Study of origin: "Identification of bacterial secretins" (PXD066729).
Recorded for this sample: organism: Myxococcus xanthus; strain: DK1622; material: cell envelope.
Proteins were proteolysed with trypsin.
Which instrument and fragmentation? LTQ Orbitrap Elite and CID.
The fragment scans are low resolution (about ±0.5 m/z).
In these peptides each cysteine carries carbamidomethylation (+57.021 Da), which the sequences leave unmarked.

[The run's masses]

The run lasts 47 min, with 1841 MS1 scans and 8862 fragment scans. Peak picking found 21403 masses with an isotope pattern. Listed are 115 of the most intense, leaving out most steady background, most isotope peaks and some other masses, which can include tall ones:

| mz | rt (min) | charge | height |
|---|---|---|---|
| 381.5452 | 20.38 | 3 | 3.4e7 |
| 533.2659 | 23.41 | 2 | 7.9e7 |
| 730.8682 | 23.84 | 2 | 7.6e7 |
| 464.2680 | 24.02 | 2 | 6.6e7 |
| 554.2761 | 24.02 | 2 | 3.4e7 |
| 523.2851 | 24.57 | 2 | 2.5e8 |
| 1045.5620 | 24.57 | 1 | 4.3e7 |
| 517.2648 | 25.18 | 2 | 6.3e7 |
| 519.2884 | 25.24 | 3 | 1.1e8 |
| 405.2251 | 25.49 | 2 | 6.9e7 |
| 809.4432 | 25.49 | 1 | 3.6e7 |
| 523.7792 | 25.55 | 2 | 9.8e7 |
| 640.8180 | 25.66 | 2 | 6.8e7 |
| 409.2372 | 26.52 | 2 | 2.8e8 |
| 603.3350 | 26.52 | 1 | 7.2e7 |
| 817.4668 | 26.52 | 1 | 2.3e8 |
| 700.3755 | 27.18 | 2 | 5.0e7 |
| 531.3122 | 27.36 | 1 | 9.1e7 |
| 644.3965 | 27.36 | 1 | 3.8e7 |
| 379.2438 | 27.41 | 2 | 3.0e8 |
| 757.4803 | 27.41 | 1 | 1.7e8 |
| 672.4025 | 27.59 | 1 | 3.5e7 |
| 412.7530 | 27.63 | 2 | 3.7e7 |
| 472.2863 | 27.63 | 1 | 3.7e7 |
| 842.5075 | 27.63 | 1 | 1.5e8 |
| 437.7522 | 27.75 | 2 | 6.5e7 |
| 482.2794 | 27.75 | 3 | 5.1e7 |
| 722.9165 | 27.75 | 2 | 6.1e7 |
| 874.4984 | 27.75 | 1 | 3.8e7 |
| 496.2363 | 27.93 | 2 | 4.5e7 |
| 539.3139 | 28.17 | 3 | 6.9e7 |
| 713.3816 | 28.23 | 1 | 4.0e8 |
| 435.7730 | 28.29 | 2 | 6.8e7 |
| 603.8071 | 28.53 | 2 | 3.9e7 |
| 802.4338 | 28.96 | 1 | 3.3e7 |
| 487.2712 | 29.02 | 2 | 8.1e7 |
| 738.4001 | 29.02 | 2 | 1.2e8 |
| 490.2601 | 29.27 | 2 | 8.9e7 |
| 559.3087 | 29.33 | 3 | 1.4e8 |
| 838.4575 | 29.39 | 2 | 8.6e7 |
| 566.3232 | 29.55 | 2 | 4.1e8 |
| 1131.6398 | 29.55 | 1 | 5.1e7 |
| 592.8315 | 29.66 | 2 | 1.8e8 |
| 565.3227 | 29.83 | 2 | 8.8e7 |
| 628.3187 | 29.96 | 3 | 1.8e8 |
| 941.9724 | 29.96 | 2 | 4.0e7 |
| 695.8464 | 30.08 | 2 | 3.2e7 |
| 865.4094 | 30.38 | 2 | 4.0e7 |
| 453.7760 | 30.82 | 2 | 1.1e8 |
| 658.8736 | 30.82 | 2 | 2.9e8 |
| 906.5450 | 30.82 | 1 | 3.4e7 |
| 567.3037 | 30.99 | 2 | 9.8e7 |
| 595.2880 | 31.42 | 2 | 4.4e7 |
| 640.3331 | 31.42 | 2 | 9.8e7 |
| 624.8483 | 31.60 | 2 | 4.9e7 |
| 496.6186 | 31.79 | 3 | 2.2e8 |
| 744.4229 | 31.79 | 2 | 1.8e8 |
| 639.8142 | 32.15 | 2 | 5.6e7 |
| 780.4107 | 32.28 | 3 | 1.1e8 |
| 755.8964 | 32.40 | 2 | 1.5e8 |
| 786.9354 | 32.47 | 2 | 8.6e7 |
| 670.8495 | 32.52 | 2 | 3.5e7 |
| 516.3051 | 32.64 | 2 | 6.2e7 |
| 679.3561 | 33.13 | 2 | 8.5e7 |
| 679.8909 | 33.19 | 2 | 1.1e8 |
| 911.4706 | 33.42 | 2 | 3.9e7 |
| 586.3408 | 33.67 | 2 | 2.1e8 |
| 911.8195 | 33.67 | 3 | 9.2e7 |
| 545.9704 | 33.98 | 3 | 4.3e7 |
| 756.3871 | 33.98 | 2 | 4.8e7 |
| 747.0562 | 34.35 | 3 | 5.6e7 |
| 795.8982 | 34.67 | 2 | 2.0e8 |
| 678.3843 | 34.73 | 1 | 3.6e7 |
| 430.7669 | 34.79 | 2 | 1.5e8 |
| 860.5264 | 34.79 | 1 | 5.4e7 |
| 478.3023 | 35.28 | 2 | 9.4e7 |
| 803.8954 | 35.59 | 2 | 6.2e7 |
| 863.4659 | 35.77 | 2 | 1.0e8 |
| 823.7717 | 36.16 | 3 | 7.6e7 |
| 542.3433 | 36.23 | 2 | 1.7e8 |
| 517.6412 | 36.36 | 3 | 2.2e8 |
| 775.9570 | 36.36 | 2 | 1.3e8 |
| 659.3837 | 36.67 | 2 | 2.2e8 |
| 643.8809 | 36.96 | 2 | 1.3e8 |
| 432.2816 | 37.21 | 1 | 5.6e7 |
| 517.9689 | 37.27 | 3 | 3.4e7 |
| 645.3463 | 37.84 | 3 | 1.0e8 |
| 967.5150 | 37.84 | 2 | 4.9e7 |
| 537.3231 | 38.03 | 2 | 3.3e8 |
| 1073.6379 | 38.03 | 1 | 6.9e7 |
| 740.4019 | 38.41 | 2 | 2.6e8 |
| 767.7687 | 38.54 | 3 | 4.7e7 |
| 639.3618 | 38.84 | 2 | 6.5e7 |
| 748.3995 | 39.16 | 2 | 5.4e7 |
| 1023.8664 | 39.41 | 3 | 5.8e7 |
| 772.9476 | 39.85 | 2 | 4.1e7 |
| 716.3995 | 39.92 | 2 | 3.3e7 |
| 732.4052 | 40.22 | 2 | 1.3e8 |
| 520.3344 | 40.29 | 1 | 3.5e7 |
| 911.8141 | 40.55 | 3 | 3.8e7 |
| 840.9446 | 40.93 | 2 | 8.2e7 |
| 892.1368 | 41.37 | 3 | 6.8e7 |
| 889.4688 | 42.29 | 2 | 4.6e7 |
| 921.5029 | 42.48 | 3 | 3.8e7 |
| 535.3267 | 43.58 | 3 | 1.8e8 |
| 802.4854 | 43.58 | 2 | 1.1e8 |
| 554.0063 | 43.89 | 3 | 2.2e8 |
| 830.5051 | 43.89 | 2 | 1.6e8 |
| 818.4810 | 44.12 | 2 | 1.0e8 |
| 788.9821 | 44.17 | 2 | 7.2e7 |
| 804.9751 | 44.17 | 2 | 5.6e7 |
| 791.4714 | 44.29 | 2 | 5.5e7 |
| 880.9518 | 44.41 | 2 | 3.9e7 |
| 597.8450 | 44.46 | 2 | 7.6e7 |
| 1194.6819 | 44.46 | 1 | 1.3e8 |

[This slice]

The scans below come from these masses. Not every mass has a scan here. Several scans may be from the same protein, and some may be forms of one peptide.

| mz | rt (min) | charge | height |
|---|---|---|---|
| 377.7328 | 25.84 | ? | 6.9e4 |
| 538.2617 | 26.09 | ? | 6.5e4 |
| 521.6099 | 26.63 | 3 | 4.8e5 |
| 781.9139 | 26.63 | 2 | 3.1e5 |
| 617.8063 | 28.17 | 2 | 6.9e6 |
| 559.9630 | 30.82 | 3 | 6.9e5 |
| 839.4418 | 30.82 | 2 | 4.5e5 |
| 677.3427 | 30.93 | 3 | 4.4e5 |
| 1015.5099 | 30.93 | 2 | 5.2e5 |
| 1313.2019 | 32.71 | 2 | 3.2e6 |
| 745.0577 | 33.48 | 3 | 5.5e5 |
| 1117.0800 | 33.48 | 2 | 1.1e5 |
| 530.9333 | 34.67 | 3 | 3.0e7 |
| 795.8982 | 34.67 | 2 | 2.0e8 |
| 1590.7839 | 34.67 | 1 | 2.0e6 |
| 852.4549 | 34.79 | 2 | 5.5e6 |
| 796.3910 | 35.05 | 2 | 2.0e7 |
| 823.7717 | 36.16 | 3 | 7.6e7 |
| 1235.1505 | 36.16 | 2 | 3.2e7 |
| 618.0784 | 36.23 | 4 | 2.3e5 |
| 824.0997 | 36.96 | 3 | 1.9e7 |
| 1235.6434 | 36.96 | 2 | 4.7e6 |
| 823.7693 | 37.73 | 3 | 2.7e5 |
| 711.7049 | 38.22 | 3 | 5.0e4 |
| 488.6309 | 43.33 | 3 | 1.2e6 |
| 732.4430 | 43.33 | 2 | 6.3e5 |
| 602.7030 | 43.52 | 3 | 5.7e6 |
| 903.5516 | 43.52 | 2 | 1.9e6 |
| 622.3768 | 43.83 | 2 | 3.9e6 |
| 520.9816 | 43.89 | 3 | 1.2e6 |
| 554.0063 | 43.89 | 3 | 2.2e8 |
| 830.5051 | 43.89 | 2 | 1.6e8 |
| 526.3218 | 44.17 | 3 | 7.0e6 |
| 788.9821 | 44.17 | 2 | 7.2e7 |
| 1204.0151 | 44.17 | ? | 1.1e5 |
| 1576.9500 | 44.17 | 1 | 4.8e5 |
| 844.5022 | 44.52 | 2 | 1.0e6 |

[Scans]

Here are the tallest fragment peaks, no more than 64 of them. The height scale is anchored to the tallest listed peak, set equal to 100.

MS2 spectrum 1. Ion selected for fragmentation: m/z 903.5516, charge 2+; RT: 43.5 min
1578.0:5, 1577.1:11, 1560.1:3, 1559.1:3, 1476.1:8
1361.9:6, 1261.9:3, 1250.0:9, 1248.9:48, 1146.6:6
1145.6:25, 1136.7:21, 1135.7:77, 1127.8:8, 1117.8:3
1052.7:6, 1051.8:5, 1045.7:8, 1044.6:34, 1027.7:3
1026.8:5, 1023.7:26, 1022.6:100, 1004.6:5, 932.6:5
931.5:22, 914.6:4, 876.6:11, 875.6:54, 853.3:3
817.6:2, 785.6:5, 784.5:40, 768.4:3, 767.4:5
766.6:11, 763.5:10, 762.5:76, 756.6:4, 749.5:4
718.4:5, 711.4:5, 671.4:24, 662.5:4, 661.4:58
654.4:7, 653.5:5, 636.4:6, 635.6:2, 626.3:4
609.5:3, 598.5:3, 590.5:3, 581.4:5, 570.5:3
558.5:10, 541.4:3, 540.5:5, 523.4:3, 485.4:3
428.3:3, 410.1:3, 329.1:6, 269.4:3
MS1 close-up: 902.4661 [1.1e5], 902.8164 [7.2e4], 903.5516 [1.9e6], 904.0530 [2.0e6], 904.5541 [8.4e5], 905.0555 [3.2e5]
Assignments: [(661.4, "y5"), (762.5, "y6 +T"), (875.6, "y7 +L"), (1022.6, "y8 +F"), (1135.7, "y9 +L"), (1248.9, "y10 +L"), (1361.9, "y11 +L"), (1476.1, "y12 +N"), (1577.1, "y13 +T"), (558.5, "b5"), (671.4, "b6 +L"), (784.5, "b7 +L"), (931.5, "b8 +F"), (1044.6, "b9 +L"), (1145.6, "b10 +T"), (1004.6, "y8-H2O"), (428.3, "b4-NH3"), (540.5, "b5-H2O"), (653.5, "b6-H2O"), (654.4, "b6-NH3"), (766.6, "b7-H2O"), (914.6, "b8-NH3"), (1026.8, "b9-H2O"), (1127.8, "b10-H2O"), (662.5, "y5 13C"), (763.5, "y6 13C"), (785.6, "b7 13C"), (876.6, "y7 13C"), (932.6, "b8 13C"), (1023.7, "y8 13C"), (1045.7, "b9 13C"), (1136.7, "y9 13C"), (1146.6, "b10 13C"), (1250.0, "y10 13C"), (1578.0, "y13 13C")]
Possible identities: {"TKTNLLLFLTPYIIR": "very strong"}

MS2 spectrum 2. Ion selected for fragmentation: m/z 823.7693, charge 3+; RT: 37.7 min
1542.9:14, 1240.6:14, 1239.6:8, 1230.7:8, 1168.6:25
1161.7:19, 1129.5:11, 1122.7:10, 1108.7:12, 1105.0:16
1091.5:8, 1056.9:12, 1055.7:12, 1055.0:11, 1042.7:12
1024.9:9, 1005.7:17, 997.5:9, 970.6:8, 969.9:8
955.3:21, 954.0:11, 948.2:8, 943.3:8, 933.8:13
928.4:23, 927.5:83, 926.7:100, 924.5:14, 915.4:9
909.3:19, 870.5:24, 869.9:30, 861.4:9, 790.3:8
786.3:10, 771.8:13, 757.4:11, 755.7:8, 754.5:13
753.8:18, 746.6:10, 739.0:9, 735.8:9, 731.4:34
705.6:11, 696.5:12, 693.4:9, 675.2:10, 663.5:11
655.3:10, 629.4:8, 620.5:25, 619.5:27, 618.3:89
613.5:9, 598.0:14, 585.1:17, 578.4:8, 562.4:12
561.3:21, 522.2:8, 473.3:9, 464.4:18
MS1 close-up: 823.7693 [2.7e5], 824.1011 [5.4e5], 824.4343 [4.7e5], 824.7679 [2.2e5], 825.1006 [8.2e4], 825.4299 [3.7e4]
Assignments: [(561.3, "y5"), (618.3, "y6 +G"), (731.4, "y7 +L"), (927.5, "y9 +PV"), (1042.7, "y10 +D"), (522.2, "y10++"), (1230.7, "y12 +ST"), (696.5, "b6"), (1055.7, "b9 +TEE"), (1168.6, "b10 +I"), (1239.6, "b11 +A"), (1542.9, "b14 +STD"), (926.7, "b17++ +PVL"), (955.3, "b18++ +G"), (705.6, "b13-H2O++"), (464.4, "y4 or y9++"), (619.5, "y6 13C"), (928.4, "y9 13C")]
Possible identities: {"LVINQQTEEIASTDPVLGPTTSR": "very strong"}

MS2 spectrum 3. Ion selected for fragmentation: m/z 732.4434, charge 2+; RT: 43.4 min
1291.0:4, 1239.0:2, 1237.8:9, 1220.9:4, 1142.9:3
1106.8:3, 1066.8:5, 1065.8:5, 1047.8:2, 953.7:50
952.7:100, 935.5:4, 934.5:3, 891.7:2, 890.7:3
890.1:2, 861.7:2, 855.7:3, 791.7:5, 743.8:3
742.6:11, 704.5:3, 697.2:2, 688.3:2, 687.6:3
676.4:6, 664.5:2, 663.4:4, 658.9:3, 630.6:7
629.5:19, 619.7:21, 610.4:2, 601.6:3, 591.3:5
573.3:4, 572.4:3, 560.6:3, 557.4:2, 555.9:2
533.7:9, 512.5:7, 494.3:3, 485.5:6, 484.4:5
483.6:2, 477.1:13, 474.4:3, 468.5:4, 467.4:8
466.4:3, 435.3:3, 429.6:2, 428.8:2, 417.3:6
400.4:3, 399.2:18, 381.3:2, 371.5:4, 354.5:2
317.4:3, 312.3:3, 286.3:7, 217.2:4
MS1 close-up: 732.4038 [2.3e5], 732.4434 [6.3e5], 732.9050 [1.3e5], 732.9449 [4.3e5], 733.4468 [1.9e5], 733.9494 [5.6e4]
Assignments: [(435.3, "y3 +LFR"), (572.4, "y4 +H"), (629.5, "y5 +G"), (742.6, "y6 +L"), (855.7, "y7 +L"), (952.7, "y8 +P"), (477.1, "y8++"), (1065.8, "y9 +I"), (533.7, "y9++"), (1237.8, "y11 +GD"), (619.7, "y11++"), (399.2, "b4"), (512.5, "b5 +I"), (1142.9, "b11"), (417.3, "y3-H2O"), (1220.9, "y11-NH3"), (381.3, "b4-H2O"), (704.5, "b7-H2O"), (484.4, "a5"), (400.4, "b4 13C"), (630.6, "y5 13C"), (743.8, "y6 13C"), (953.7, "y8 13C"), (1239.0, "y11 13C")]
Possible identities: {"LLGDIPLLGHLFR": "very strong"}

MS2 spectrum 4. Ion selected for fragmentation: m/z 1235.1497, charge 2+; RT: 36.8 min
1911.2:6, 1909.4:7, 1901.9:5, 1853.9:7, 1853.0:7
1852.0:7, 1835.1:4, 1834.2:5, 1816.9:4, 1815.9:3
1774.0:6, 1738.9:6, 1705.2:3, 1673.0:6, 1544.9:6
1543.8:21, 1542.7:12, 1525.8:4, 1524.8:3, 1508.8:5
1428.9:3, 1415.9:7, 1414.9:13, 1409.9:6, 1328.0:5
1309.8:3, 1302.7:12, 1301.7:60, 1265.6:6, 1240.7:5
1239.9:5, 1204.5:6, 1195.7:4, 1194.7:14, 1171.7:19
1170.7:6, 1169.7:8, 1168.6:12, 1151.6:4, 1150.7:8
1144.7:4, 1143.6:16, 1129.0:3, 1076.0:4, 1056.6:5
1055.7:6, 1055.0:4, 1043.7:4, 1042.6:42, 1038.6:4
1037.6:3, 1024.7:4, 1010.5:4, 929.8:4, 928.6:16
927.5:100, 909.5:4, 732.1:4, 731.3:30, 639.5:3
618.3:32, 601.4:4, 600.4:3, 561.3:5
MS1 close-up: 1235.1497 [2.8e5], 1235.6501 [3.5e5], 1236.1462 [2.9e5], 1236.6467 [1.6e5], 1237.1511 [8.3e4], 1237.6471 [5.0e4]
The same neutral mass as scan 2, at another charge. Shared peaks include scan 2's b9, b10, b14, y5, y6, y7, y9 and y10.
Assignments: [(561.3, "y5"), (618.3, "y6 +G"), (731.3, "y7 +L"), (927.5, "y9 +PV"), (1042.6, "y10 +D"), (1143.6, "y11 +T"), (1301.7, "y13 +AS"), (1414.9, "y14 +I"), (1543.8, "y15 +E"), (1774.0, "y17 +TE"), (1901.9, "y18 +Q"), (1055.7, "b9"), (1168.6, "b10 +I"), (1542.7, "b14"), (1738.9, "b16 +PV"), (1852.0, "b17 +L"), (600.4, "y6-H2O"), (601.4, "y6-NH3"), (909.5, "b8-NH3"), (1037.6, "b9-H2O"), (1038.6, "b9-NH3"), (1150.7, "b10-H2O"), (1309.8, "b12-NH3"), (1524.8, "b14-H2O"), (928.6, "y9 13C"), (1043.7, "y10 13C"), (1056.6, "b9 13C"), (1144.7, "y11 13C"), (1169.7, "b10 13C"), (1302.7, "y13 13C"), (1415.9, "y14 13C"), (1544.9, "y15 13C"), (1853.0, "b17 13C")]
Possible identities: {"LVINQQTEEIASTDPVLGPTTSR": "very strong"}

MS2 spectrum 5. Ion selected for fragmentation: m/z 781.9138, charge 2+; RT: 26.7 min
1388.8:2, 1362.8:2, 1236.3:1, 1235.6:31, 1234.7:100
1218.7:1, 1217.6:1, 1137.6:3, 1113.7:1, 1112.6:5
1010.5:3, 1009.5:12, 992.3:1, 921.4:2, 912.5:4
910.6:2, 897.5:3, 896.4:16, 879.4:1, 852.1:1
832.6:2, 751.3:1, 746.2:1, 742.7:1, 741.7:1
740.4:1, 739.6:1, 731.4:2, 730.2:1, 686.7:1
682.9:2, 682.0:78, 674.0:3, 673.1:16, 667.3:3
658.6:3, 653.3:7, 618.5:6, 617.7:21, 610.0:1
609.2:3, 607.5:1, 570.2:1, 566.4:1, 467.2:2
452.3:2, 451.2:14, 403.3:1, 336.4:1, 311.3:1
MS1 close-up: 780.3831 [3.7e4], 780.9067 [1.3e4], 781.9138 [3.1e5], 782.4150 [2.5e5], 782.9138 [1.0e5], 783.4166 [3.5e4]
Assignments: [(451.2, "y3 +YIR"), (653.3, "y5 +SD"), (896.4, "y7 +NE"), (1009.5, "y8 +I"), (1137.6, "y9 +Q"), (1234.7, "y10 +P"), (617.7, "y10++"), (682.0, "y11++ +K"), (667.3, "b6"), (1112.6, "b10"), (1388.8, "b12 +YI"), (673.1, "y11-H2O++"), (452.3, "y3 13C"), (897.5, "y7 13C"), (1010.5, "y8 13C"), (1113.7, "b10 13C"), (1235.6, "y10 13C")]
Possible identities: {"TVKPQINESDYIR": "very strong"}

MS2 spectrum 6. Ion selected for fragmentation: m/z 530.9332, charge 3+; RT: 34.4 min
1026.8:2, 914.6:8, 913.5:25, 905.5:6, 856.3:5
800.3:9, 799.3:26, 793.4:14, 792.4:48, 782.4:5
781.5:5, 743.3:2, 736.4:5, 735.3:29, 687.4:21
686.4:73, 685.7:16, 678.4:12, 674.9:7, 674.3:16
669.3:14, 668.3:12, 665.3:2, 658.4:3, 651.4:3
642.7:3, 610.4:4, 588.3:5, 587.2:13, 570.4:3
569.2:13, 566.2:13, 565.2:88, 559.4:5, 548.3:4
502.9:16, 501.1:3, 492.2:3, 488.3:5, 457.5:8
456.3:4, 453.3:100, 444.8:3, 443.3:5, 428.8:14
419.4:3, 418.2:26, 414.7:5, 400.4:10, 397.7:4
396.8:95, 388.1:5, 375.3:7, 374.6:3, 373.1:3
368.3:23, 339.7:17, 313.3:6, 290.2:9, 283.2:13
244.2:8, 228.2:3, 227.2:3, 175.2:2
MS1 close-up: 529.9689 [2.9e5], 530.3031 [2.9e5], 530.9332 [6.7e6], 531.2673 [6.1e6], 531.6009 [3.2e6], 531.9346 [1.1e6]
Assignments: [(175.2, "y1 +R"), (290.2, "y2 +D"), (418.2, "y3 +Q"), (565.2, "y4 +M[Oxidation]"), (283.2, "y4++"), (678.4, "y5 +I"), (339.7, "y5++"), (735.3, "y6 +G"), (368.3, "y6++"), (792.4, "y7 +G"), (396.8, "y7++"), (905.5, "y8 +I"), (453.3, "y8++"), (502.9, "y9++ +V"), (559.4, "y10++ +L"), (674.3, "y12++ +ET"), (244.2, "b2 +DQ"), (373.1, "b3 +E"), (587.2, "b5 +TL"), (686.4, "b6 +V"), (799.3, "b7 +I"), (400.4, "b7++"), (856.3, "b8 +G"), (428.8, "b8++"), (913.5, "b9 +G"), (457.5, "b9++"), (651.4, "b12++ +IM[Oxidation]Q"), (569.2, "b5-H2O"), (668.3, "b6-H2O"), (669.3, "b6-NH3"), (782.4, "b7-NH3"), (566.2, "y4 13C"), (570.4, "b5-H2O 13C"), (588.3, "b5 13C"), (687.4, "b6 13C"), (736.4, "y6 13C"), (793.4, "y7 13C"), (800.3, "b7 13C"), (914.6, "b9 13C")]
Possible identities: {"DQETLVIGGIM[Oxidation]QDR": "very strong"}

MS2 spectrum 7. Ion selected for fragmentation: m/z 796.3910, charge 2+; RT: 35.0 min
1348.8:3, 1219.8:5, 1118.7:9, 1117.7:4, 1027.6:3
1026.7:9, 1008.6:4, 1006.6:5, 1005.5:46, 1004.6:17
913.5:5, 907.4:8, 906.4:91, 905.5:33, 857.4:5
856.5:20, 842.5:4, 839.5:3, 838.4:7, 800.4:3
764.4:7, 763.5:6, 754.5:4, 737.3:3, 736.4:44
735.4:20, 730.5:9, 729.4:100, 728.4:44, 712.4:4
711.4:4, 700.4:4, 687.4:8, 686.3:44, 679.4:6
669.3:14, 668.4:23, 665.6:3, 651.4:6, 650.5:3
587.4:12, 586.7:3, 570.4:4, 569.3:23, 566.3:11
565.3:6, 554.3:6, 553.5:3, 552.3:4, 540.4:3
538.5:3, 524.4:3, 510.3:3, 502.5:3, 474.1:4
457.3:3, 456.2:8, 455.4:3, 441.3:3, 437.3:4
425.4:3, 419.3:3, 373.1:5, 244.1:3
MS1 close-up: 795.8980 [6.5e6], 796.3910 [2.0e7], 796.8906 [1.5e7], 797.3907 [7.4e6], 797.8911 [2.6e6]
Compared with scan 6, the neutral mass is about 0.99 Da heavier. The peaks in common include that scan's b2, b3, b5, b6, b8 and b9.
Assignments: [(419.3, "y3 +Q[Deamidated]DR"), (566.3, "y4 +M[Oxidation]"), (679.4, "y5 +I"), (736.4, "y6 +G"), (906.4, "y8 +IG"), (1005.5, "y9 +V"), (1118.7, "y10 +L"), (1219.8, "y11 +T"), (1348.8, "y12 +E"), (244.1, "b2 +DQ"), (373.1, "b3 +E"), (474.1, "b4 +T"), (587.4, "b5 +L"), (686.3, "b6 +V"), (856.5, "b8 +IG"), (913.5, "b9 +G"), (1026.7, "b10 +I"), (456.2, "b4-H2O"), (569.3, "b5-H2O"), (668.4, "b6-H2O"), (838.4, "b8-H2O"), (1008.6, "b10-H2O"), (687.4, "b6 13C"), (737.3, "y6 13C"), (857.4, "b8 13C"), (907.4, "y8 13C"), (1006.6, "y9 13C"), (1027.6, "b10 13C")]
Possible identities: {"DQETLVIGGIM[Oxidation]Q[Deamidated]DR": "strong"}

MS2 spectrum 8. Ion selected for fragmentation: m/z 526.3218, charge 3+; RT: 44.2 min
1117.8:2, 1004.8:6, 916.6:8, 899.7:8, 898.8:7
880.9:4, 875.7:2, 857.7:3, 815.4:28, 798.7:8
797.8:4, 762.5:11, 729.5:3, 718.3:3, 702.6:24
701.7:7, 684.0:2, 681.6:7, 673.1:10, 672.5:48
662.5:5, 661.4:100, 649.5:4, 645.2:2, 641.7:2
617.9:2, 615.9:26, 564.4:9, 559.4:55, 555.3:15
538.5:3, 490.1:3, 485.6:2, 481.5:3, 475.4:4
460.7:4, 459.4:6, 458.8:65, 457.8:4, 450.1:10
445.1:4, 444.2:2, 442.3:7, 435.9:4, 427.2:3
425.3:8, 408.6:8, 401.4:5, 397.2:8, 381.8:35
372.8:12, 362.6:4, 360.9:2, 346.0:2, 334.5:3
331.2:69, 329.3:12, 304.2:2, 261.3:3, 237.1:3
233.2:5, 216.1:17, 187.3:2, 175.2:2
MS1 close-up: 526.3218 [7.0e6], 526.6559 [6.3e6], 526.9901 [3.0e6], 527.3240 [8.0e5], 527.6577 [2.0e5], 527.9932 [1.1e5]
Compared with scan 1, this peptide measures about 229.15 Da lighter. Shared peaks include that scan's y5, y6 and y7. Shifted by that mass: that scan's b5 to 329.3 (b3 here), b6 to 442.3 (b4 here), b7 to 555.3 (b5 here), b9 to 815.4 (b7 here), b10 to 916.6 (b8 here).
Assignments: [(175.2, "y1 +R"), (401.4, "y3 +II"), (564.4, "y4 +Y"), (661.4, "y5 +P"), (331.2, "y5++"), (762.5, "y6 +T"), (381.8, "y6++"), (875.7, "y7 +L"), (681.6, "y11++"), (216.1, "b2 +TN"), (329.3, "b3 +L"), (442.3, "b4 +L"), (555.3, "b5 +L"), (815.4, "b7 +FL"), (916.6, "b8 +T"), (458.8, "b8++"), (372.8, "y6-H2O++"), (559.4, "y9-H2O++"), (615.9, "y10-H2O++"), (672.5, "y11-H2O++"), (425.3, "b4-NH3"), (450.1, "b8-H2O++"), (662.5, "y5 13C")]
Possible identities: {"TNLLLFLTPYIIR": "very strong"}

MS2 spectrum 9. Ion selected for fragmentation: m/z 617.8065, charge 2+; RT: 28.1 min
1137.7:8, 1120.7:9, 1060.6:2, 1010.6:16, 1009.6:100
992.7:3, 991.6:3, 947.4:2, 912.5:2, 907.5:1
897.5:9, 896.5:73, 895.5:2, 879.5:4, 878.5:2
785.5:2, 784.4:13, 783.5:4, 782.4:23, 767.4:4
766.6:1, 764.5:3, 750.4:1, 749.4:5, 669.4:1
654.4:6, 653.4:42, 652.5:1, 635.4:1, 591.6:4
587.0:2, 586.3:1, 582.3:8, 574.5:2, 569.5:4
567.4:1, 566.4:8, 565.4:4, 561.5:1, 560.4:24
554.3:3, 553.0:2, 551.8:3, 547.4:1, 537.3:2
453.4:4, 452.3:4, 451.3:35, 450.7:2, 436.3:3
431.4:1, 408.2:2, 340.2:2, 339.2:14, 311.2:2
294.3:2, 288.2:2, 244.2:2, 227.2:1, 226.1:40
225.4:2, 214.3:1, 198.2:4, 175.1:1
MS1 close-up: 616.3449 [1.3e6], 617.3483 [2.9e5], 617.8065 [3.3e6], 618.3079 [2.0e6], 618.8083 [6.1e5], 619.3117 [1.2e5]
Compared with scan 5, the neutral mass is about 328.21 Da lighter. Shared peaks include scan 5's y3, y5, y7, y8 and y9. Shifted by that mass: scan 5's b6 to 339.2 (b3 here), b10 to 784.4 (b7 here), b12 to 1060.6 (b9 here).
Assignments: [(288.2, "y2 +IR"), (451.3, "y3 +Y"), (566.4, "y4 +D"), (653.4, "y5 +S"), (782.4, "y6 +E"), (896.5, "y7 +N"), (1009.6, "y8 +I"), (1137.7, "y9 +Q"), (569.5, "y9++"), (226.1, "b2 +PQ"), (339.2, "b3 +I"), (453.4, "b4 +N"), (582.3, "b5 +E"), (784.4, "b7 +SD"), (1060.6, "b9 +YI"), (764.5, "y6-H2O"), (879.5, "y7-NH3"), (991.6, "y8-H2O"), (1120.7, "y9-NH3"), (560.4, "y9-H2O++"), (436.3, "b4-NH3"), (565.4, "b5-NH3"), (767.4, "b7-NH3"), (198.2, "a2"), (554.3, "a5"), (452.3, "y3 13C"), (567.4, "y4 13C"), (654.4, "y5 13C"), (783.5, "y6 13C"), (785.5, "b7 13C"), (897.5, "y7 13C"), (1010.6, "y8 13C")]
Possible identities: {"PQINESDYIR": "very strong"}

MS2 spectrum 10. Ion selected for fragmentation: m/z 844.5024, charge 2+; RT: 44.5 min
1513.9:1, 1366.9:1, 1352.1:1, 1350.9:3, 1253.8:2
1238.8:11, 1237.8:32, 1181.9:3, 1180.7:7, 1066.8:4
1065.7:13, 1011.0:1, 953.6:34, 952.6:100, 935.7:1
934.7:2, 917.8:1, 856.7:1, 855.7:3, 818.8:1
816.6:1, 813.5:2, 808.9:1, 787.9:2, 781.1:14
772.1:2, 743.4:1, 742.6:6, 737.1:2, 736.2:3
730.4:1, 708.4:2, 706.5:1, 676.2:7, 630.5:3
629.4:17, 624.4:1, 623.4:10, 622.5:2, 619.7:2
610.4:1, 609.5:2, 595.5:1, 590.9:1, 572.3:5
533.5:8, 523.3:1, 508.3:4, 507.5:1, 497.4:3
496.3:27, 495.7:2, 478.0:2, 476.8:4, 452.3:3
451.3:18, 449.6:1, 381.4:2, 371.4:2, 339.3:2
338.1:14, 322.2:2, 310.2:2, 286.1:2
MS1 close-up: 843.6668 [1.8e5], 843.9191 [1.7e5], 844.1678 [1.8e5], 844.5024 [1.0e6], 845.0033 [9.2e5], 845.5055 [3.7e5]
Compared with scan 3, this peptide measures about 224.12 Da heavier. Shared peaks include scan 3's y6, y7, y8, y8++, y9, y9++, y11 and y11++. Shifted by that mass: that scan's b4 to 623.4 (b6 here), b11 to 1366.9 (b13 here).
Assignments: [(322.2, "y2 +FR"), (572.3, "y4 +HL"), (629.4, "y5 +G"), (742.6, "y6 +L"), (855.7, "y7 +L"), (952.6, "y8 +P"), (476.8, "y8++"), (1065.7, "y9 +I"), (533.5, "y9++"), (1180.7, "y10 +D"), (1237.8, "y11 +G"), (619.7, "y11++"), (1350.9, "y12 +L"), (676.2, "y12++"), (781.1, "y14++ +PL"), (338.1, "b3 +[Formyl]-VPL"), (451.3, "b4 +L"), (508.3, "b5 +G"), (623.4, "b6 +D"), (1366.9, "b13"), (1513.9, "b14 +F"), (310.2, "a3"), (452.3, "b4 13C"), (624.4, "b6 13C"), (630.5, "y5 13C"), (743.4, "y6 13C"), (856.7, "y7 13C"), (953.6, "y8 13C"), (1066.8, "y9 13C"), (1181.9, "y10 13C"), (1238.8, "y11 13C")]
Possible identities: {"[Formyl]-VPLLGDIPLLGHLFR": "strong"}

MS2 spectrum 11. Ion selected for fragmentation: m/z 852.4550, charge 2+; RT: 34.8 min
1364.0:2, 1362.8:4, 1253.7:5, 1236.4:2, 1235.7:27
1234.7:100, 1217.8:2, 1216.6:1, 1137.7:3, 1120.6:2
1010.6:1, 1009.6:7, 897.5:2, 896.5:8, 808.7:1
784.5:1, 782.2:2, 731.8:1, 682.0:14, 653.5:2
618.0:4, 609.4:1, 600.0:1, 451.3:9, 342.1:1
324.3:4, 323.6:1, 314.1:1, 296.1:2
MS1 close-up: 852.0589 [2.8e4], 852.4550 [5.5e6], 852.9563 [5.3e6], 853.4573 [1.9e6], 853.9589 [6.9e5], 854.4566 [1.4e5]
Relative to scan 5, the neutral mass is about 141.08 Da heavier. Shared peaks include that scan's y3, y5, y7, y8, y9, y10, y10++ and y11++. Moved by the same mass: scan 5's b10 to 1253.7 (b11 here).
Assignments: [(451.3, "y3 +YIR"), (653.5, "y5 +SD"), (896.5, "y7 +NE"), (1009.6, "y8 +I"), (1137.7, "y9 +Q"), (1234.7, "y10 +P"), (618.0, "y10++"), (1362.8, "y11 +K"), (682.0, "y11++"), (1253.7, "b11"), (1216.6, "y10-H2O"), (1217.8, "y10-NH3"), (324.3, "b3-H2O"), (897.5, "y7 13C"), (1010.6, "y8 13C")]
Possible identities: {"[Formyl]-LTVKPQINESDYIR": "strong"}

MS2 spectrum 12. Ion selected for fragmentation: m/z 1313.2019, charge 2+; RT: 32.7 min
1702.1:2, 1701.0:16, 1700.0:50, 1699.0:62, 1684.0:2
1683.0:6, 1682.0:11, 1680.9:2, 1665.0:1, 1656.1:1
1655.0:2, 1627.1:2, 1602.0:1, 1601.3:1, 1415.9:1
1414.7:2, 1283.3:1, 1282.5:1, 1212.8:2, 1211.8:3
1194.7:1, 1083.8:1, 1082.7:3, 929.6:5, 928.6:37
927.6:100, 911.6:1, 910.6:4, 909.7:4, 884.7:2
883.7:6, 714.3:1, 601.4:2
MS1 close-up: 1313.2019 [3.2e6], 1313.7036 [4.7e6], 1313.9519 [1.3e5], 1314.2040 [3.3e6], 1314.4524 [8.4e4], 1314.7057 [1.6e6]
Relative to scan 2, this peptide measures about 156.10 Da heavier. Shared peaks include scan 2's y9. Shifted by that mass: that scan's b9 to 1211.8 (b10 here), b14 to 1699.0 (b15 here).
Assignments: [(927.6, "y9"), (1082.7, "b9"), (1211.8, "b10 +E"), (1699.0, "b15"), (909.7, "y9-H2O"), (1655.0, "y16-H2O"), (1194.7, "b10-NH3"), (1680.9, "b15-H2O"), (1682.0, "b15-NH3"), (928.6, "y9 13C"), (1083.8, "b9 13C"), (1656.1, "y16-H2O 13C"), (1683.0, "b15-NH3 13C"), (1700.0, "b15 13C")]
Possible identities: {"RLVINQQTEEIASTDPVLGPTTSR": "weak"}

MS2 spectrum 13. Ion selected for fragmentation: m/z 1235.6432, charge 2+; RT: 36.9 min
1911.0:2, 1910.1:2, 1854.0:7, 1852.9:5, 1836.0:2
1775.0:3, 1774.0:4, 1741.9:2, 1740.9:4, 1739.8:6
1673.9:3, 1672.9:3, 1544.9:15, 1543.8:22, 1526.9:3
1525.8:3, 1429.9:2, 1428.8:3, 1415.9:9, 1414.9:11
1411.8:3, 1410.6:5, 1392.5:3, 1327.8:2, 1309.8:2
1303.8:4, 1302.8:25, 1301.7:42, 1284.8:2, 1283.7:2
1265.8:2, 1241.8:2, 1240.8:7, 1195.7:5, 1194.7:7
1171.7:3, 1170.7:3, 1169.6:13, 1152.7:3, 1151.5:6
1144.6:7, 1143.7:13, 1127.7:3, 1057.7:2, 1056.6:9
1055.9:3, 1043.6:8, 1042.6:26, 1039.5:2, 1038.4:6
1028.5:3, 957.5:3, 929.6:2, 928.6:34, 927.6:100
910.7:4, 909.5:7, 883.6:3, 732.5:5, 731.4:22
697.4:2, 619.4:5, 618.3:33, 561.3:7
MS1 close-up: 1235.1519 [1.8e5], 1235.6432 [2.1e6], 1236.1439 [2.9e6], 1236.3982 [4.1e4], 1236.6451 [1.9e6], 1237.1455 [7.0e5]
Assignments: [(561.3, "y5"), (618.3, "y6 +G"), (731.4, "y7 +L"), (927.6, "y9 +PV"), (1042.6, "y10 +D"), (1143.7, "y11 +T"), (1301.7, "y13 +AS"), (1414.9, "y14 +I"), (1672.9, "y16 +EE"), (1774.0, "y17 +T"), (697.4, "b6"), (1056.6, "b9 +TEE"), (1169.6, "b10 +I"), (1240.8, "b11 +A"), (1327.8, "b12 +S"), (1428.8, "b13 +T"), (1739.8, "b16 +DPV"), (1852.9, "b17 +L"), (1910.1, "b18 +G"), (1283.7, "y13-H2O"), (1284.8, "y13-NH3"), (1309.8, "b12-H2O"), (1836.0, "b17-NH3"), (1028.5, "a9"), (1543.8, "y15 or b14"), (619.4, "y6 13C"), (732.5, "y7 13C"), (928.6, "y9 13C"), (1043.6, "y10 13C"), (1057.7, "b9 13C"), (1144.6, "y11 13C"), (1170.7, "b10 13C"), (1241.8, "b11 13C"), (1302.8, "y13 13C"), (1415.9, "y14 13C"), (1429.9, "b13 13C"), (1673.9, "y16 13C"), (1740.9, "b16 13C"), (1775.0, "y17 13C"), (1854.0, "b17 13C"), (1911.0, "b18 13C")]
Possible identities: {"LVIN[Deamidated]QQTEEIASTDPVLGPTTSR": "very weak", "LVINQ[Deamidated]QTEEIASTDPVLGPTTSR": "very weak", "LVINQQ[Deamidated]TEEIASTDPVLGPTTSR": "very weak"}

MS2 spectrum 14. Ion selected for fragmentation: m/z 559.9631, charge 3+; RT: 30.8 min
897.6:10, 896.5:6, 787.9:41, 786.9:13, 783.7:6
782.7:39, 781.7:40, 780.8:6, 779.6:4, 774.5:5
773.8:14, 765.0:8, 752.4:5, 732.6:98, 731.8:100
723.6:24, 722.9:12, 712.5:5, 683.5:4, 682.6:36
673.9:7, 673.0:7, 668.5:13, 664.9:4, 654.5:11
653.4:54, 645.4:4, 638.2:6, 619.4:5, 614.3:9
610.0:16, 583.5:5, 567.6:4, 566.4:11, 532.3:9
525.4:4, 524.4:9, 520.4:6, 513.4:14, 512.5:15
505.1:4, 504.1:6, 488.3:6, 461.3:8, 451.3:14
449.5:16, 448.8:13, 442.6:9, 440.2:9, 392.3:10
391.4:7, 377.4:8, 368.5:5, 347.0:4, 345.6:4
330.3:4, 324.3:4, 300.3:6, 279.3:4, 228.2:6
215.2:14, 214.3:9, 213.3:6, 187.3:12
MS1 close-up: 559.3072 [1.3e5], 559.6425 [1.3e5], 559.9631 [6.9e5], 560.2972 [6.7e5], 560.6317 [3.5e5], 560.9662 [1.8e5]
Against scan 9, this peptide measures about 443.27 Da heavier. The peaks in common include that scan's y3, y4 and y5.
Assignments: [(451.3, "y3 +YIR"), (566.4, "y4 +D"), (653.4, "y5 +S"), (897.6, "y7 +N[Deamidated]E"), (449.5, "y7++"), (682.6, "y11++"), (215.2, "b2 +LT"), (668.5, "b6"), (781.7, "b7 +I"), (391.4, "b7++"), (614.3, "b11++"), (610.0, "y10-H2O++"), (723.6, "y12-H2O++"), (187.3, "a2"), (654.5, "y5 13C")]
Possible identities: {"LTVKPQ[Deamidated]IN[Deamidated]ESDYIR": "strong"}

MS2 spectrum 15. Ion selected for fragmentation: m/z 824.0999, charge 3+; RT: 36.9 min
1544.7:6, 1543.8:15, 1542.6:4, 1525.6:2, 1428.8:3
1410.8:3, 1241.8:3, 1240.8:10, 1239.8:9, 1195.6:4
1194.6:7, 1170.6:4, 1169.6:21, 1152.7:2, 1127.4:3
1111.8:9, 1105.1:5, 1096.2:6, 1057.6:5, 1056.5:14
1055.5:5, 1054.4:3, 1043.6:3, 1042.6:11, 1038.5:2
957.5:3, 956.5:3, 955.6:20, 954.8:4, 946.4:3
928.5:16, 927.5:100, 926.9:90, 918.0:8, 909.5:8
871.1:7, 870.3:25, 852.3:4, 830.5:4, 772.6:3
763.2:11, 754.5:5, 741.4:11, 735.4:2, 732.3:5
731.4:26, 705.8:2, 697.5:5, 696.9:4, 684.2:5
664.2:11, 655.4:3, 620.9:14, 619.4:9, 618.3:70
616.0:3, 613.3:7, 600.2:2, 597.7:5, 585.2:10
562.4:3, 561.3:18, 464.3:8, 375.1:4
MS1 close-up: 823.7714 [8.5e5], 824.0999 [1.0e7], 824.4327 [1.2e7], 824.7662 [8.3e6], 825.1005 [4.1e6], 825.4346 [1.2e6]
Assignments: [(464.3, "y4"), (561.3, "y5 +P"), (618.3, "y6 +G"), (731.4, "y7 +L"), (830.5, "y8 +V"), (1042.6, "y10 +DP"), (616.0, "y12++ +ST"), (697.5, "b6"), (1056.5, "b9 +TEE"), (1169.6, "b10 +I"), (585.2, "b10++"), (1240.8, "b11 +A"), (620.9, "b11++"), (664.2, "b12++ +S"), (1428.8, "b13 +T"), (870.3, "b16++ +DPV"), (926.9, "b17++ +L"), (955.6, "b18++ +G"), (1105.1, "b21++ +PTT"), (1038.5, "b9-H2O"), (655.4, "b12-H2O++"), (1410.8, "b13-H2O"), (705.8, "b13-H2O++"), (918.0, "b17-H2O++"), (1096.2, "b21-H2O++"), (763.2, "b14-H2O++ or y15-H2O++"), (927.5, "y9 or b8"), (1543.8, "y15 or b14"), (562.4, "y5 13C"), (619.4, "y6 13C"), (732.3, "y7 13C"), (1043.6, "y10 13C"), (1057.6, "b9 13C"), (1170.6, "b10 13C"), (1241.8, "b11 13C")]
Possible identities: {"LVINQQ[Deamidated]TEEIASTDPVLGPTTSR": "very weak", "LVIN[Deamidated]QQTEEIASTDPVLGPTTSR": "very weak", "LVINQ[Deamidated]QTEEIASTDPVLGPTTSR": "very weak"}

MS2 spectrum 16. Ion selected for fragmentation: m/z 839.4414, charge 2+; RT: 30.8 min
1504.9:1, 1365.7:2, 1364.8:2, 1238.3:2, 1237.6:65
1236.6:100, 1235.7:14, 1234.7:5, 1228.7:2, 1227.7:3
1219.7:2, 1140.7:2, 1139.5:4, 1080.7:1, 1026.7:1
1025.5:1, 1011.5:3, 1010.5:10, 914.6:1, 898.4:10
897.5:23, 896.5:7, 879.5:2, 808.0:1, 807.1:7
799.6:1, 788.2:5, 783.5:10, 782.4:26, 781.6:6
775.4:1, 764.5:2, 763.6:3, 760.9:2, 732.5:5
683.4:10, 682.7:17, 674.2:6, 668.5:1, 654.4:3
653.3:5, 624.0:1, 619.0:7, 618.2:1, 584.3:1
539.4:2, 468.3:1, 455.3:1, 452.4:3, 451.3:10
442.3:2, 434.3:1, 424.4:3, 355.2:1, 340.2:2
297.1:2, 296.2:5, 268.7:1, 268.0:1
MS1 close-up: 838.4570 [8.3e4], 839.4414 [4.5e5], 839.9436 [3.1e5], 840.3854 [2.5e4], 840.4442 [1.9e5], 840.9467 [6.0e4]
Same neutral mass as scan 14, in a different charge state and at about the same time. Recurring here: scan 14's b7, y3, y5, y7 and y11++.
Assignments: [(451.3, "y3 +YIR"), (653.3, "y5 +SD"), (782.4, "y6 +E"), (897.5, "y7 +N[Deamidated]"), (1010.5, "y8 +I"), (1139.5, "y9 +Q[Deamidated]"), (1236.6, "y10 +P"), (619.0, "y10++"), (1364.8, "y11 +K"), (682.7, "y11++"), (732.5, "y12++ +V"), (442.3, "b4"), (539.4, "b5 +P"), (781.6, "b7 +Q[Deamidated]I"), (896.5, "b8 +N[Deamidated]"), (1227.7, "b11 +ESD"), (1219.7, "y10-NH3"), (296.2, "b3-H2O"), (424.4, "b4-H2O"), (763.6, "b7-H2O"), (452.4, "y3 13C"), (654.4, "y5 13C"), (783.5, "y6 13C"), (898.4, "y7 13C"), (1011.5, "y8 13C"), (1140.7, "y9 13C"), (1228.7, "b11 13C"), (1237.6, "y10 13C"), (1365.7, "y11 13C")]
Possible identities: {"LTVKPQ[Deamidated]IN[Deamidated]ESDYIR": "very strong"}

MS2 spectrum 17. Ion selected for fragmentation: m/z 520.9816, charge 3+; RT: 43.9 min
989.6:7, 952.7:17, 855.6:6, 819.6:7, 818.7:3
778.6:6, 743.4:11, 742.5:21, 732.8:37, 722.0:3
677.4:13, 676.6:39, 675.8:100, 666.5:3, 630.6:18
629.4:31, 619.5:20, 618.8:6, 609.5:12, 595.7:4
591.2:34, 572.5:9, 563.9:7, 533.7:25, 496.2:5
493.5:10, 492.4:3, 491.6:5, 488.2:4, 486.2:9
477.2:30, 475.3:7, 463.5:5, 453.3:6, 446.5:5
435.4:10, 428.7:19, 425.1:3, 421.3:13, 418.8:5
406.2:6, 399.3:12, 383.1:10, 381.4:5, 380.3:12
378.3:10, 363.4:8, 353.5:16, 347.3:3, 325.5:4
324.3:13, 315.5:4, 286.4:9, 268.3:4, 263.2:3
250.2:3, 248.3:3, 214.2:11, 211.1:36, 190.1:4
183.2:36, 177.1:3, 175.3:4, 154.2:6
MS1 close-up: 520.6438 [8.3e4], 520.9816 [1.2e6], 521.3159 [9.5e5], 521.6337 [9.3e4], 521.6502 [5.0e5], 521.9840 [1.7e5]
Compared with scan 3, this peptide measures about 97.05 Da heavier. The peaks in common include scan 3's y4, y5, y6, y7, y8, y8++, y9++ and y11++. Shifted by that mass: scan 3's b5 to 609.5 (b6 here).
Assignments: [(175.3, "y1 +R"), (435.4, "y3 +LF"), (572.5, "y4 +H"), (629.4, "y5 +G"), (742.5, "y6 +L"), (855.6, "y7 +L"), (428.7, "y7++"), (952.7, "y8 +P"), (477.2, "y8++"), (533.7, "y9++ +I"), (591.2, "y10++ +D"), (619.5, "y11++ +G"), (675.8, "y12++ +L"), (732.8, "y13++ +L"), (211.1, "b2 +PL"), (324.3, "b3 +L"), (609.5, "b6 +GDI"), (819.6, "b8 +PL"), (989.6, "b10 +LG"), (563.9, "b11++ +H"), (363.4, "b4-H2O"), (183.2, "a2"), (743.4, "y6 13C")]
Possible identities: {"PLLGDIPLLGHLFR": "very strong"}

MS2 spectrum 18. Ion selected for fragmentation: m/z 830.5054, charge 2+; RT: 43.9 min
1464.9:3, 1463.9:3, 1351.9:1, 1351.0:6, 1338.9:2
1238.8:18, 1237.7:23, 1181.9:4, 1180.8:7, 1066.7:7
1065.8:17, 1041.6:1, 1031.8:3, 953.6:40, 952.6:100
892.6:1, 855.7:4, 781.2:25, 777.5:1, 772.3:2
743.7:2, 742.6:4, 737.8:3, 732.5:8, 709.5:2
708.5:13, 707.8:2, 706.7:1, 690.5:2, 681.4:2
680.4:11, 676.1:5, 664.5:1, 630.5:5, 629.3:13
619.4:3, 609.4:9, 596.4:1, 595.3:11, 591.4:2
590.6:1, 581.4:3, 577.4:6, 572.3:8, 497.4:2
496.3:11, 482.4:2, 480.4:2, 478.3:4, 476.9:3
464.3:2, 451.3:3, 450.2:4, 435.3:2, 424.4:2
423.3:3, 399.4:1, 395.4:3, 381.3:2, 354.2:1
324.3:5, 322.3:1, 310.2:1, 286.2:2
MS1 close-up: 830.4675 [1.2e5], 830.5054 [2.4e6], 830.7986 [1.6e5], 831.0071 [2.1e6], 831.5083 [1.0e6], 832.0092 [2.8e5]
Compared with scan 10, this peptide measures about 27.99 Da lighter. Recurring here: scan 10's y8++, y9, y10, y11, y11++, y12, y12++ and y14++. Shifted by that mass: scan 10's b4 to 423.3, b6 to 595.3, b13 to 1338.9.
Assignments: [(322.3, "y2 +FR"), (435.3, "y3 +L"), (572.3, "y4 +H"), (629.3, "y5 +G"), (742.6, "y6 +L"), (855.7, "y7 +L"), (952.6, "y8 +P"), (476.9, "y8++"), (1065.8, "y9 +I"), (1180.8, "y10 +D"), (1237.7, "y11 +G"), (619.4, "y11++"), (1351.0, "y12 +L"), (676.1, "y12++"), (1463.9, "y13 +L"), (732.5, "y13++"), (781.2, "y14++ +P"), (423.3, "b4"), (595.3, "b6 +GD"), (708.5, "b7 +I"), (1031.8, "b10 +PLL"), (1338.9, "b13 +GHL"), (577.4, "b6-H2O"), (690.5, "b7-H2O"), (395.4, "a4"), (680.4, "a7"), (596.4, "b6 13C"), (709.5, "b7 13C"), (743.7, "y6 13C"), (953.6, "y8 13C"), (1066.7, "y9 13C"), (1181.9, "y10 13C"), (1238.8, "y11 13C"), (1351.9, "y12 13C"), (1464.9, "y13 13C")]
Possible identities: {"VPLLGDIPLLGHLFR": "very strong"}

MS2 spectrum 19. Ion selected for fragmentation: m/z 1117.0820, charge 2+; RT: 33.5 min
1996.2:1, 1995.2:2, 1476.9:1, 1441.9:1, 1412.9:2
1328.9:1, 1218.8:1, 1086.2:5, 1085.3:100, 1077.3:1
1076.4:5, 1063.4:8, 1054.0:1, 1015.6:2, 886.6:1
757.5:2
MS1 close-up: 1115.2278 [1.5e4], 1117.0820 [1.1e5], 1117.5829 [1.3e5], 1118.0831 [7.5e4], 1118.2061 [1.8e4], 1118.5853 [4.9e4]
Relative to scan 6, the neutral mass is about 642.37 Da heavier. Shifted by that mass: that scan's b2 to 886.6 (b8 here), b3 to 1015.6 (b9 here), b6 to 1328.9 (b12 here), b7 to 1441.9 (b13 here).
Assignments: [(1476.9, "y13"), (757.5, "b7"), (886.6, "b8 +Q[Deamidated]"), (1015.6, "b9 +E"), (1328.9, "b12 +TLV"), (1441.9, "b13 +I")]
Possible identities: {"TTVIARDQ[Deamidated]ETLVIGGIM[Oxidation]QDR": "strong"}

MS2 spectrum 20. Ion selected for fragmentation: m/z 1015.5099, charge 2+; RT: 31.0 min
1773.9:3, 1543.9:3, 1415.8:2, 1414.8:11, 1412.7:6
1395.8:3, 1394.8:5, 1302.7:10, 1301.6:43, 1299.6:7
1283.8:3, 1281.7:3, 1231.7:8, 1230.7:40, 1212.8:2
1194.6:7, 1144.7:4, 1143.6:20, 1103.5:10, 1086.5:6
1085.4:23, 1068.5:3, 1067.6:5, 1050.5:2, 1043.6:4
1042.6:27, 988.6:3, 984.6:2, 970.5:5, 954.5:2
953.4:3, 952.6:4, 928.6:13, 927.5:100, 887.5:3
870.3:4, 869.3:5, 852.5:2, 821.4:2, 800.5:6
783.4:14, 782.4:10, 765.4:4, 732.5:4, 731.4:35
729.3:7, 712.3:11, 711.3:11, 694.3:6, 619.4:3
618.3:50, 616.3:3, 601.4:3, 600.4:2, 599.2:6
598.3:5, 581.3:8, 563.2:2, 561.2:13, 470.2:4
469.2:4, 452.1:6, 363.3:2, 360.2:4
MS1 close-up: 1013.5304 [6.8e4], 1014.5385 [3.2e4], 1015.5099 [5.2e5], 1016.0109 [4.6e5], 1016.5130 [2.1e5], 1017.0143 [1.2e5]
Compared with scan 4, the neutral mass is about 439.28 Da lighter. The peaks in common include that scan's y7, y9, y10, y11, y13, y14, y15 and y17. Shifted by that mass: scan 4's b9 to 616.3 (b5 here), b10 to 729.3 (b6 here), b14 to 1103.5 (b10 here), b16 to 1299.6 (b12 here), b17 to 1412.7 (b13 here).
Assignments: [(363.3, "y3 +TSR"), (561.2, "y5 +PT"), (618.3, "y6 +G"), (731.4, "y7 +L"), (927.5, "y9 +PV"), (1042.6, "y10 +D"), (1143.6, "y11 +T"), (1230.7, "y12 +S"), (1301.6, "y13 +A"), (1414.8, "y14 +I"), (1543.9, "y15 +E"), (1773.9, "y17 +TE"), (616.3, "b5"), (729.3, "b6 +I"), (800.5, "b7 +A"), (988.6, "b9 +ST"), (1103.5, "b10 +D"), (1299.6, "b12 +PV"), (1412.7, "b13 +L"), (1212.8, "y12-H2O"), (1283.8, "y13-H2O"), (469.2, "b4-H2O"), (470.2, "b4-NH3"), (598.3, "b5-H2O"), (599.2, "b5-NH3"), (711.3, "b6-H2O"), (712.3, "b6-NH3"), (782.4, "b7-H2O"), (783.4, "b7-NH3"), (869.3, "b8-H2O"), (970.5, "b9-H2O"), (1085.4, "b10-H2O"), (1281.7, "b12-H2O"), (1394.8, "b13-H2O"), (619.4, "y6 13C"), (732.5, "y7 13C"), (928.6, "y9 13C"), (1043.6, "y10 13C"), (1144.7, "y11 13C"), (1231.7, "y12 13C"), (1302.7, "y13 13C"), (1415.8, "y14 13C")]
Possible identities: {"QQTEEIASTDPVLGPTTSR": "very strong"}

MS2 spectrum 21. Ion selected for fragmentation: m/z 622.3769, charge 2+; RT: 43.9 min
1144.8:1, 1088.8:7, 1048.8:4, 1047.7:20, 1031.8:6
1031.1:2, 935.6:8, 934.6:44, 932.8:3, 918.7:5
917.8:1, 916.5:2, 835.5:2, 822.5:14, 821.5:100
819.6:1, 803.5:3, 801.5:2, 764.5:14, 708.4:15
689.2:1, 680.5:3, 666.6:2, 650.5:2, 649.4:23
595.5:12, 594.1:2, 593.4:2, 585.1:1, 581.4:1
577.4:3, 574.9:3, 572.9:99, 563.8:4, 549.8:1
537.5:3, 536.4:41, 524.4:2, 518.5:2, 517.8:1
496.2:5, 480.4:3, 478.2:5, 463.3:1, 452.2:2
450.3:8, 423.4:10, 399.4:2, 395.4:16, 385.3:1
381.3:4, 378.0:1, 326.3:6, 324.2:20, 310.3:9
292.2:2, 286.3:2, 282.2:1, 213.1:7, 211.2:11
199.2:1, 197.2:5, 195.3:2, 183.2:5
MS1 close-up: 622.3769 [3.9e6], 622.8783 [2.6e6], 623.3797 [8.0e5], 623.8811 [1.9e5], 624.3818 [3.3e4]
Relative to scan 18, this peptide measures about 416.26 Da lighter. Shared peaks include scan 18's b4, b6, b7 and b10. Moved by the same mass: scan 18's y5 to 213.1 (y2 here), y6 to 326.3 (y3 here), y8 to 536.4 (y5 here), y9 to 649.4 (y6 here), y10 to 764.5 (y7 here).
Assignments: [(213.1, "y2 +GH"), (326.3, "y3 +L"), (536.4, "y5 +PL"), (649.4, "y6 +I"), (764.5, "y7 +D"), (821.5, "y8 +G"), (934.6, "y9 +L"), (1047.7, "y10 +L"), (572.9, "y11++ +P"), (197.2, "b2 +VP"), (310.3, "b3 +L"), (423.4, "b4 +L"), (480.4, "b5 +G"), (595.5, "b6 +D"), (708.4, "b7 +I"), (918.7, "b9 +PL"), (1031.8, "b10 +L"), (1088.8, "b11 +G"), (195.3, "y2-H2O"), (518.5, "y5-H2O"), (803.5, "y8-H2O"), (916.5, "y9-H2O"), (577.4, "b6-H2O"), (395.4, "a4"), (680.5, "a7"), (537.5, "y5 13C"), (650.5, "y6 13C"), (822.5, "y8 13C"), (935.6, "y9 13C"), (1048.8, "y10 13C")]
Possible identities: {"VPLLGDIPLLGH": "very strong"}

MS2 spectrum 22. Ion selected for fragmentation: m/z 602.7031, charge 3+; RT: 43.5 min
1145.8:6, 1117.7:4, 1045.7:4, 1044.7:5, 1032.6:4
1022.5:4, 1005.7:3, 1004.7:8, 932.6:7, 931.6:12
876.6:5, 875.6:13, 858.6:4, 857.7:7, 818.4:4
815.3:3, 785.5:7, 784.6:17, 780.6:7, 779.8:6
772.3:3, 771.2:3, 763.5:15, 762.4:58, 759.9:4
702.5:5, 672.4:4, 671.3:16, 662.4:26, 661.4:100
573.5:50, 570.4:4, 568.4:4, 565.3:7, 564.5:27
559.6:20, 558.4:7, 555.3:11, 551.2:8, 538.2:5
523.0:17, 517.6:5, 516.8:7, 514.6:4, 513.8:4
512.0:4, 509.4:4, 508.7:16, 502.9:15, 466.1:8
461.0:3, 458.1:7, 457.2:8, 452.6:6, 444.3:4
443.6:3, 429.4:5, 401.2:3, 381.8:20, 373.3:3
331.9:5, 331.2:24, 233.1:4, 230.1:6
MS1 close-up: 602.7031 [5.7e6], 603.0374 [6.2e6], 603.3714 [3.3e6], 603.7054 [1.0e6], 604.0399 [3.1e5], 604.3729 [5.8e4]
Same neutral mass as scan 1, in a different charge state and at about the same time. Shared peaks include scan 1's b7, b8, b9, b10, y5, y6, y7 and y8.
Assignments: [(401.2, "y3 +IIR"), (661.4, "y5 +PY"), (762.4, "y6 +T"), (381.8, "y6++"), (875.6, "y7 +L"), (1022.5, "y8 +F"), (512.0, "y8++"), (568.4, "y9++ +L"), (230.1, "b2 +TK"), (331.2, "b3 +T"), (558.4, "b5 +NL"), (671.3, "b6 +L"), (784.6, "b7 +L"), (931.6, "b8 +F"), (1044.7, "b9 +L"), (523.0, "b9++"), (1145.8, "b10 +T"), (573.5, "b10++"), (502.9, "y8-H2O++"), (559.6, "y9-H2O++"), (457.2, "b8-H2O++"), (564.5, "y4 or b10-H2O++"), (662.4, "y5 13C"), (763.5, "y6 13C"), (785.5, "b7 13C"), (876.6, "y7 13C"), (932.6, "b8 13C"), (1045.7, "b9 13C")]
Possible identities: {"TKTNLLLFLTPYIIR": "very strong"}

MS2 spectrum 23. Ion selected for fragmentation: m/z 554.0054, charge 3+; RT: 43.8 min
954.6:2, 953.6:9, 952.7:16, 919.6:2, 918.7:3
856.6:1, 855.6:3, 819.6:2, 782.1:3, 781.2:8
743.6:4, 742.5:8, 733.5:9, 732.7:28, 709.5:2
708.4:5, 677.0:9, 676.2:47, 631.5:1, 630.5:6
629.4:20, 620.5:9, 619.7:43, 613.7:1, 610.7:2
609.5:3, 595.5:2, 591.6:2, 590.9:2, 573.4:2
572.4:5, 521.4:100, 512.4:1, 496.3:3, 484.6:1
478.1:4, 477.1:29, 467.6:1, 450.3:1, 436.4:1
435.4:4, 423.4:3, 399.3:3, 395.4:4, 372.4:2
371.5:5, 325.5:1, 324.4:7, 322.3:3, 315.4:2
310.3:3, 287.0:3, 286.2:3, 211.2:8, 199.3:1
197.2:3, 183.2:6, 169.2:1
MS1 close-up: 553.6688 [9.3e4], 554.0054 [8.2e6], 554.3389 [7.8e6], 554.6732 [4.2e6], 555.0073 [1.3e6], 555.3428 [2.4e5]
The same neutral mass as scan 18, at another charge and at about the same time. Shared peaks include scan 18's y6, y7, y8, y8++, y11++, y12++, y13++ and y14++.
Assignments: [(322.3, "y2 +FR"), (435.4, "y3 +L"), (572.4, "y4 +H"), (629.4, "y5 +G"), (315.4, "y5++"), (742.5, "y6 +L"), (855.6, "y7 +L"), (952.7, "y8 +P"), (477.1, "y8++"), (590.9, "y10++ +DI"), (619.7, "y11++ +G"), (676.2, "y12++ +L"), (732.7, "y13++ +L"), (781.2, "y14++ +P"), (521.4, "y14+++"), (197.2, "b2 +VP"), (310.3, "b3 +L"), (423.4, "b4 +L"), (708.4, "b7 +GDI"), (918.7, "b9 +PL"), (395.4, "a4"), (436.4, "y3 13C"), (573.4, "y4 13C"), (630.5, "y5 13C"), (709.5, "b7 13C"), (856.6, "y7 13C"), (919.6, "b9 13C"), (953.6, "y8 13C")]
Possible identities: {"VPLLGDIPLLGHLFR": "very strong"}

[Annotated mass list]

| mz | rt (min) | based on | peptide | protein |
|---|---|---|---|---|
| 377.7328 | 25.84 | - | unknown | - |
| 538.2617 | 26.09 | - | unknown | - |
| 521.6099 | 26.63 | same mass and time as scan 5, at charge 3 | TVKPQINESDYIR | gspD |
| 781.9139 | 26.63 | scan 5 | TVKPQINESDYIR | gspD |
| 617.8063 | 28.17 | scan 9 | PQINESDYIR | gspD |
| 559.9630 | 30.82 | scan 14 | LTVKPQ[Deamidated]IN[Deamidated]ESDYIR | gspD |
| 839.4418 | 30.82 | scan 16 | LTVKPQ[Deamidated]IN[Deamidated]ESDYIR | gspD |
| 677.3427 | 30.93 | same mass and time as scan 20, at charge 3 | QQTEEIASTDPVLGPTTSR | gspD |
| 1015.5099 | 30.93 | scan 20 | QQTEEIASTDPVLGPTTSR | gspD |
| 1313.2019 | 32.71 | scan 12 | RLVINQQTEEIASTDPVLGPTTSR (uncertain) | gspD, if the peptide is right |
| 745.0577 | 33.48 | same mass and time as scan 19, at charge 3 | TTVIARDQ[Deamidated]ETLVIGGIM[Oxidation]QDR | gspD |
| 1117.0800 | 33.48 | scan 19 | TTVIARDQ[Deamidated]ETLVIGGIM[Oxidation]QDR | gspD |
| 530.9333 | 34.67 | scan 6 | DQETLVIGGIM[Oxidation]QDR | gspD |
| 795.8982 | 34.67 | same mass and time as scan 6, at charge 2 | DQETLVIGGIM[Oxidation]QDR | gspD |
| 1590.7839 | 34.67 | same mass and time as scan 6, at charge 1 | DQETLVIGGIM[Oxidation]QDR | gspD |
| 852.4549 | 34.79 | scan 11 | [Formyl]-LTVKPQINESDYIR | gspD |
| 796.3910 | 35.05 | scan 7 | DQETLVIGGIM[Oxidation]Q[Deamidated]DR | gspD |
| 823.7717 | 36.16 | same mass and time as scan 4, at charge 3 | LVINQQTEEIASTDPVLGPTTSR | gspD |
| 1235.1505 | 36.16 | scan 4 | LVINQQTEEIASTDPVLGPTTSR | gspD |
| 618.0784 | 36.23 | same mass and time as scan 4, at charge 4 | LVINQQTEEIASTDPVLGPTTSR | gspD |
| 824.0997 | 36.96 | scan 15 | LVINQQ[Deamidated]TEEIASTDPVLGPTTSR (site uncertain) | gspD |
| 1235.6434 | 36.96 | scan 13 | LVIN[Deamidated]QQTEEIASTDPVLGPTTSR (site uncertain) | gspD |
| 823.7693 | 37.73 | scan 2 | LVINQQTEEIASTDPVLGPTTSR | gspD |
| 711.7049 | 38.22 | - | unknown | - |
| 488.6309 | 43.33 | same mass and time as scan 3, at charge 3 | LLGDIPLLGHLFR | gspD |
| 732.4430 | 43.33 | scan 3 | LLGDIPLLGHLFR | gspD |
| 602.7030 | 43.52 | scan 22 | TKTNLLLFLTPYIIR | gspD |
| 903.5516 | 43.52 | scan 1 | TKTNLLLFLTPYIIR | gspD |
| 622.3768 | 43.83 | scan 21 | VPLLGDIPLLGH | gspD |
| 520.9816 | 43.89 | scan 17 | PLLGDIPLLGHLFR | gspD |
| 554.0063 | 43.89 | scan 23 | VPLLGDIPLLGHLFR | gspD |
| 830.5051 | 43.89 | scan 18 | VPLLGDIPLLGHLFR | gspD |
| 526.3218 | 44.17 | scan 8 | TNLLLFLTPYIIR | gspD |
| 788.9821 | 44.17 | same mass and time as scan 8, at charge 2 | TNLLLFLTPYIIR | gspD |
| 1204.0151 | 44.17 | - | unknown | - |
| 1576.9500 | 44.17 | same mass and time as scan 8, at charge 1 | TNLLLFLTPYIIR | gspD |
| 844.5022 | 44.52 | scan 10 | [Formyl]-VPLLGDIPLLGHLFR | gspD |

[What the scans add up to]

- Scans 1, 2, 3, 4, 5, 6, 7, 8, 9, 10, 11, 13, 14, 15, 16, 17, 18, 19, 20, 21, 22 and 23: 13 peptides of General secretion pathway protein D (gspD, Q1D9E0, Myxococcus xanthus). These scans cover residues 606-642, 647-666, 674-688 and 695-709 of its 863 residues. Scan 12 may belong here too.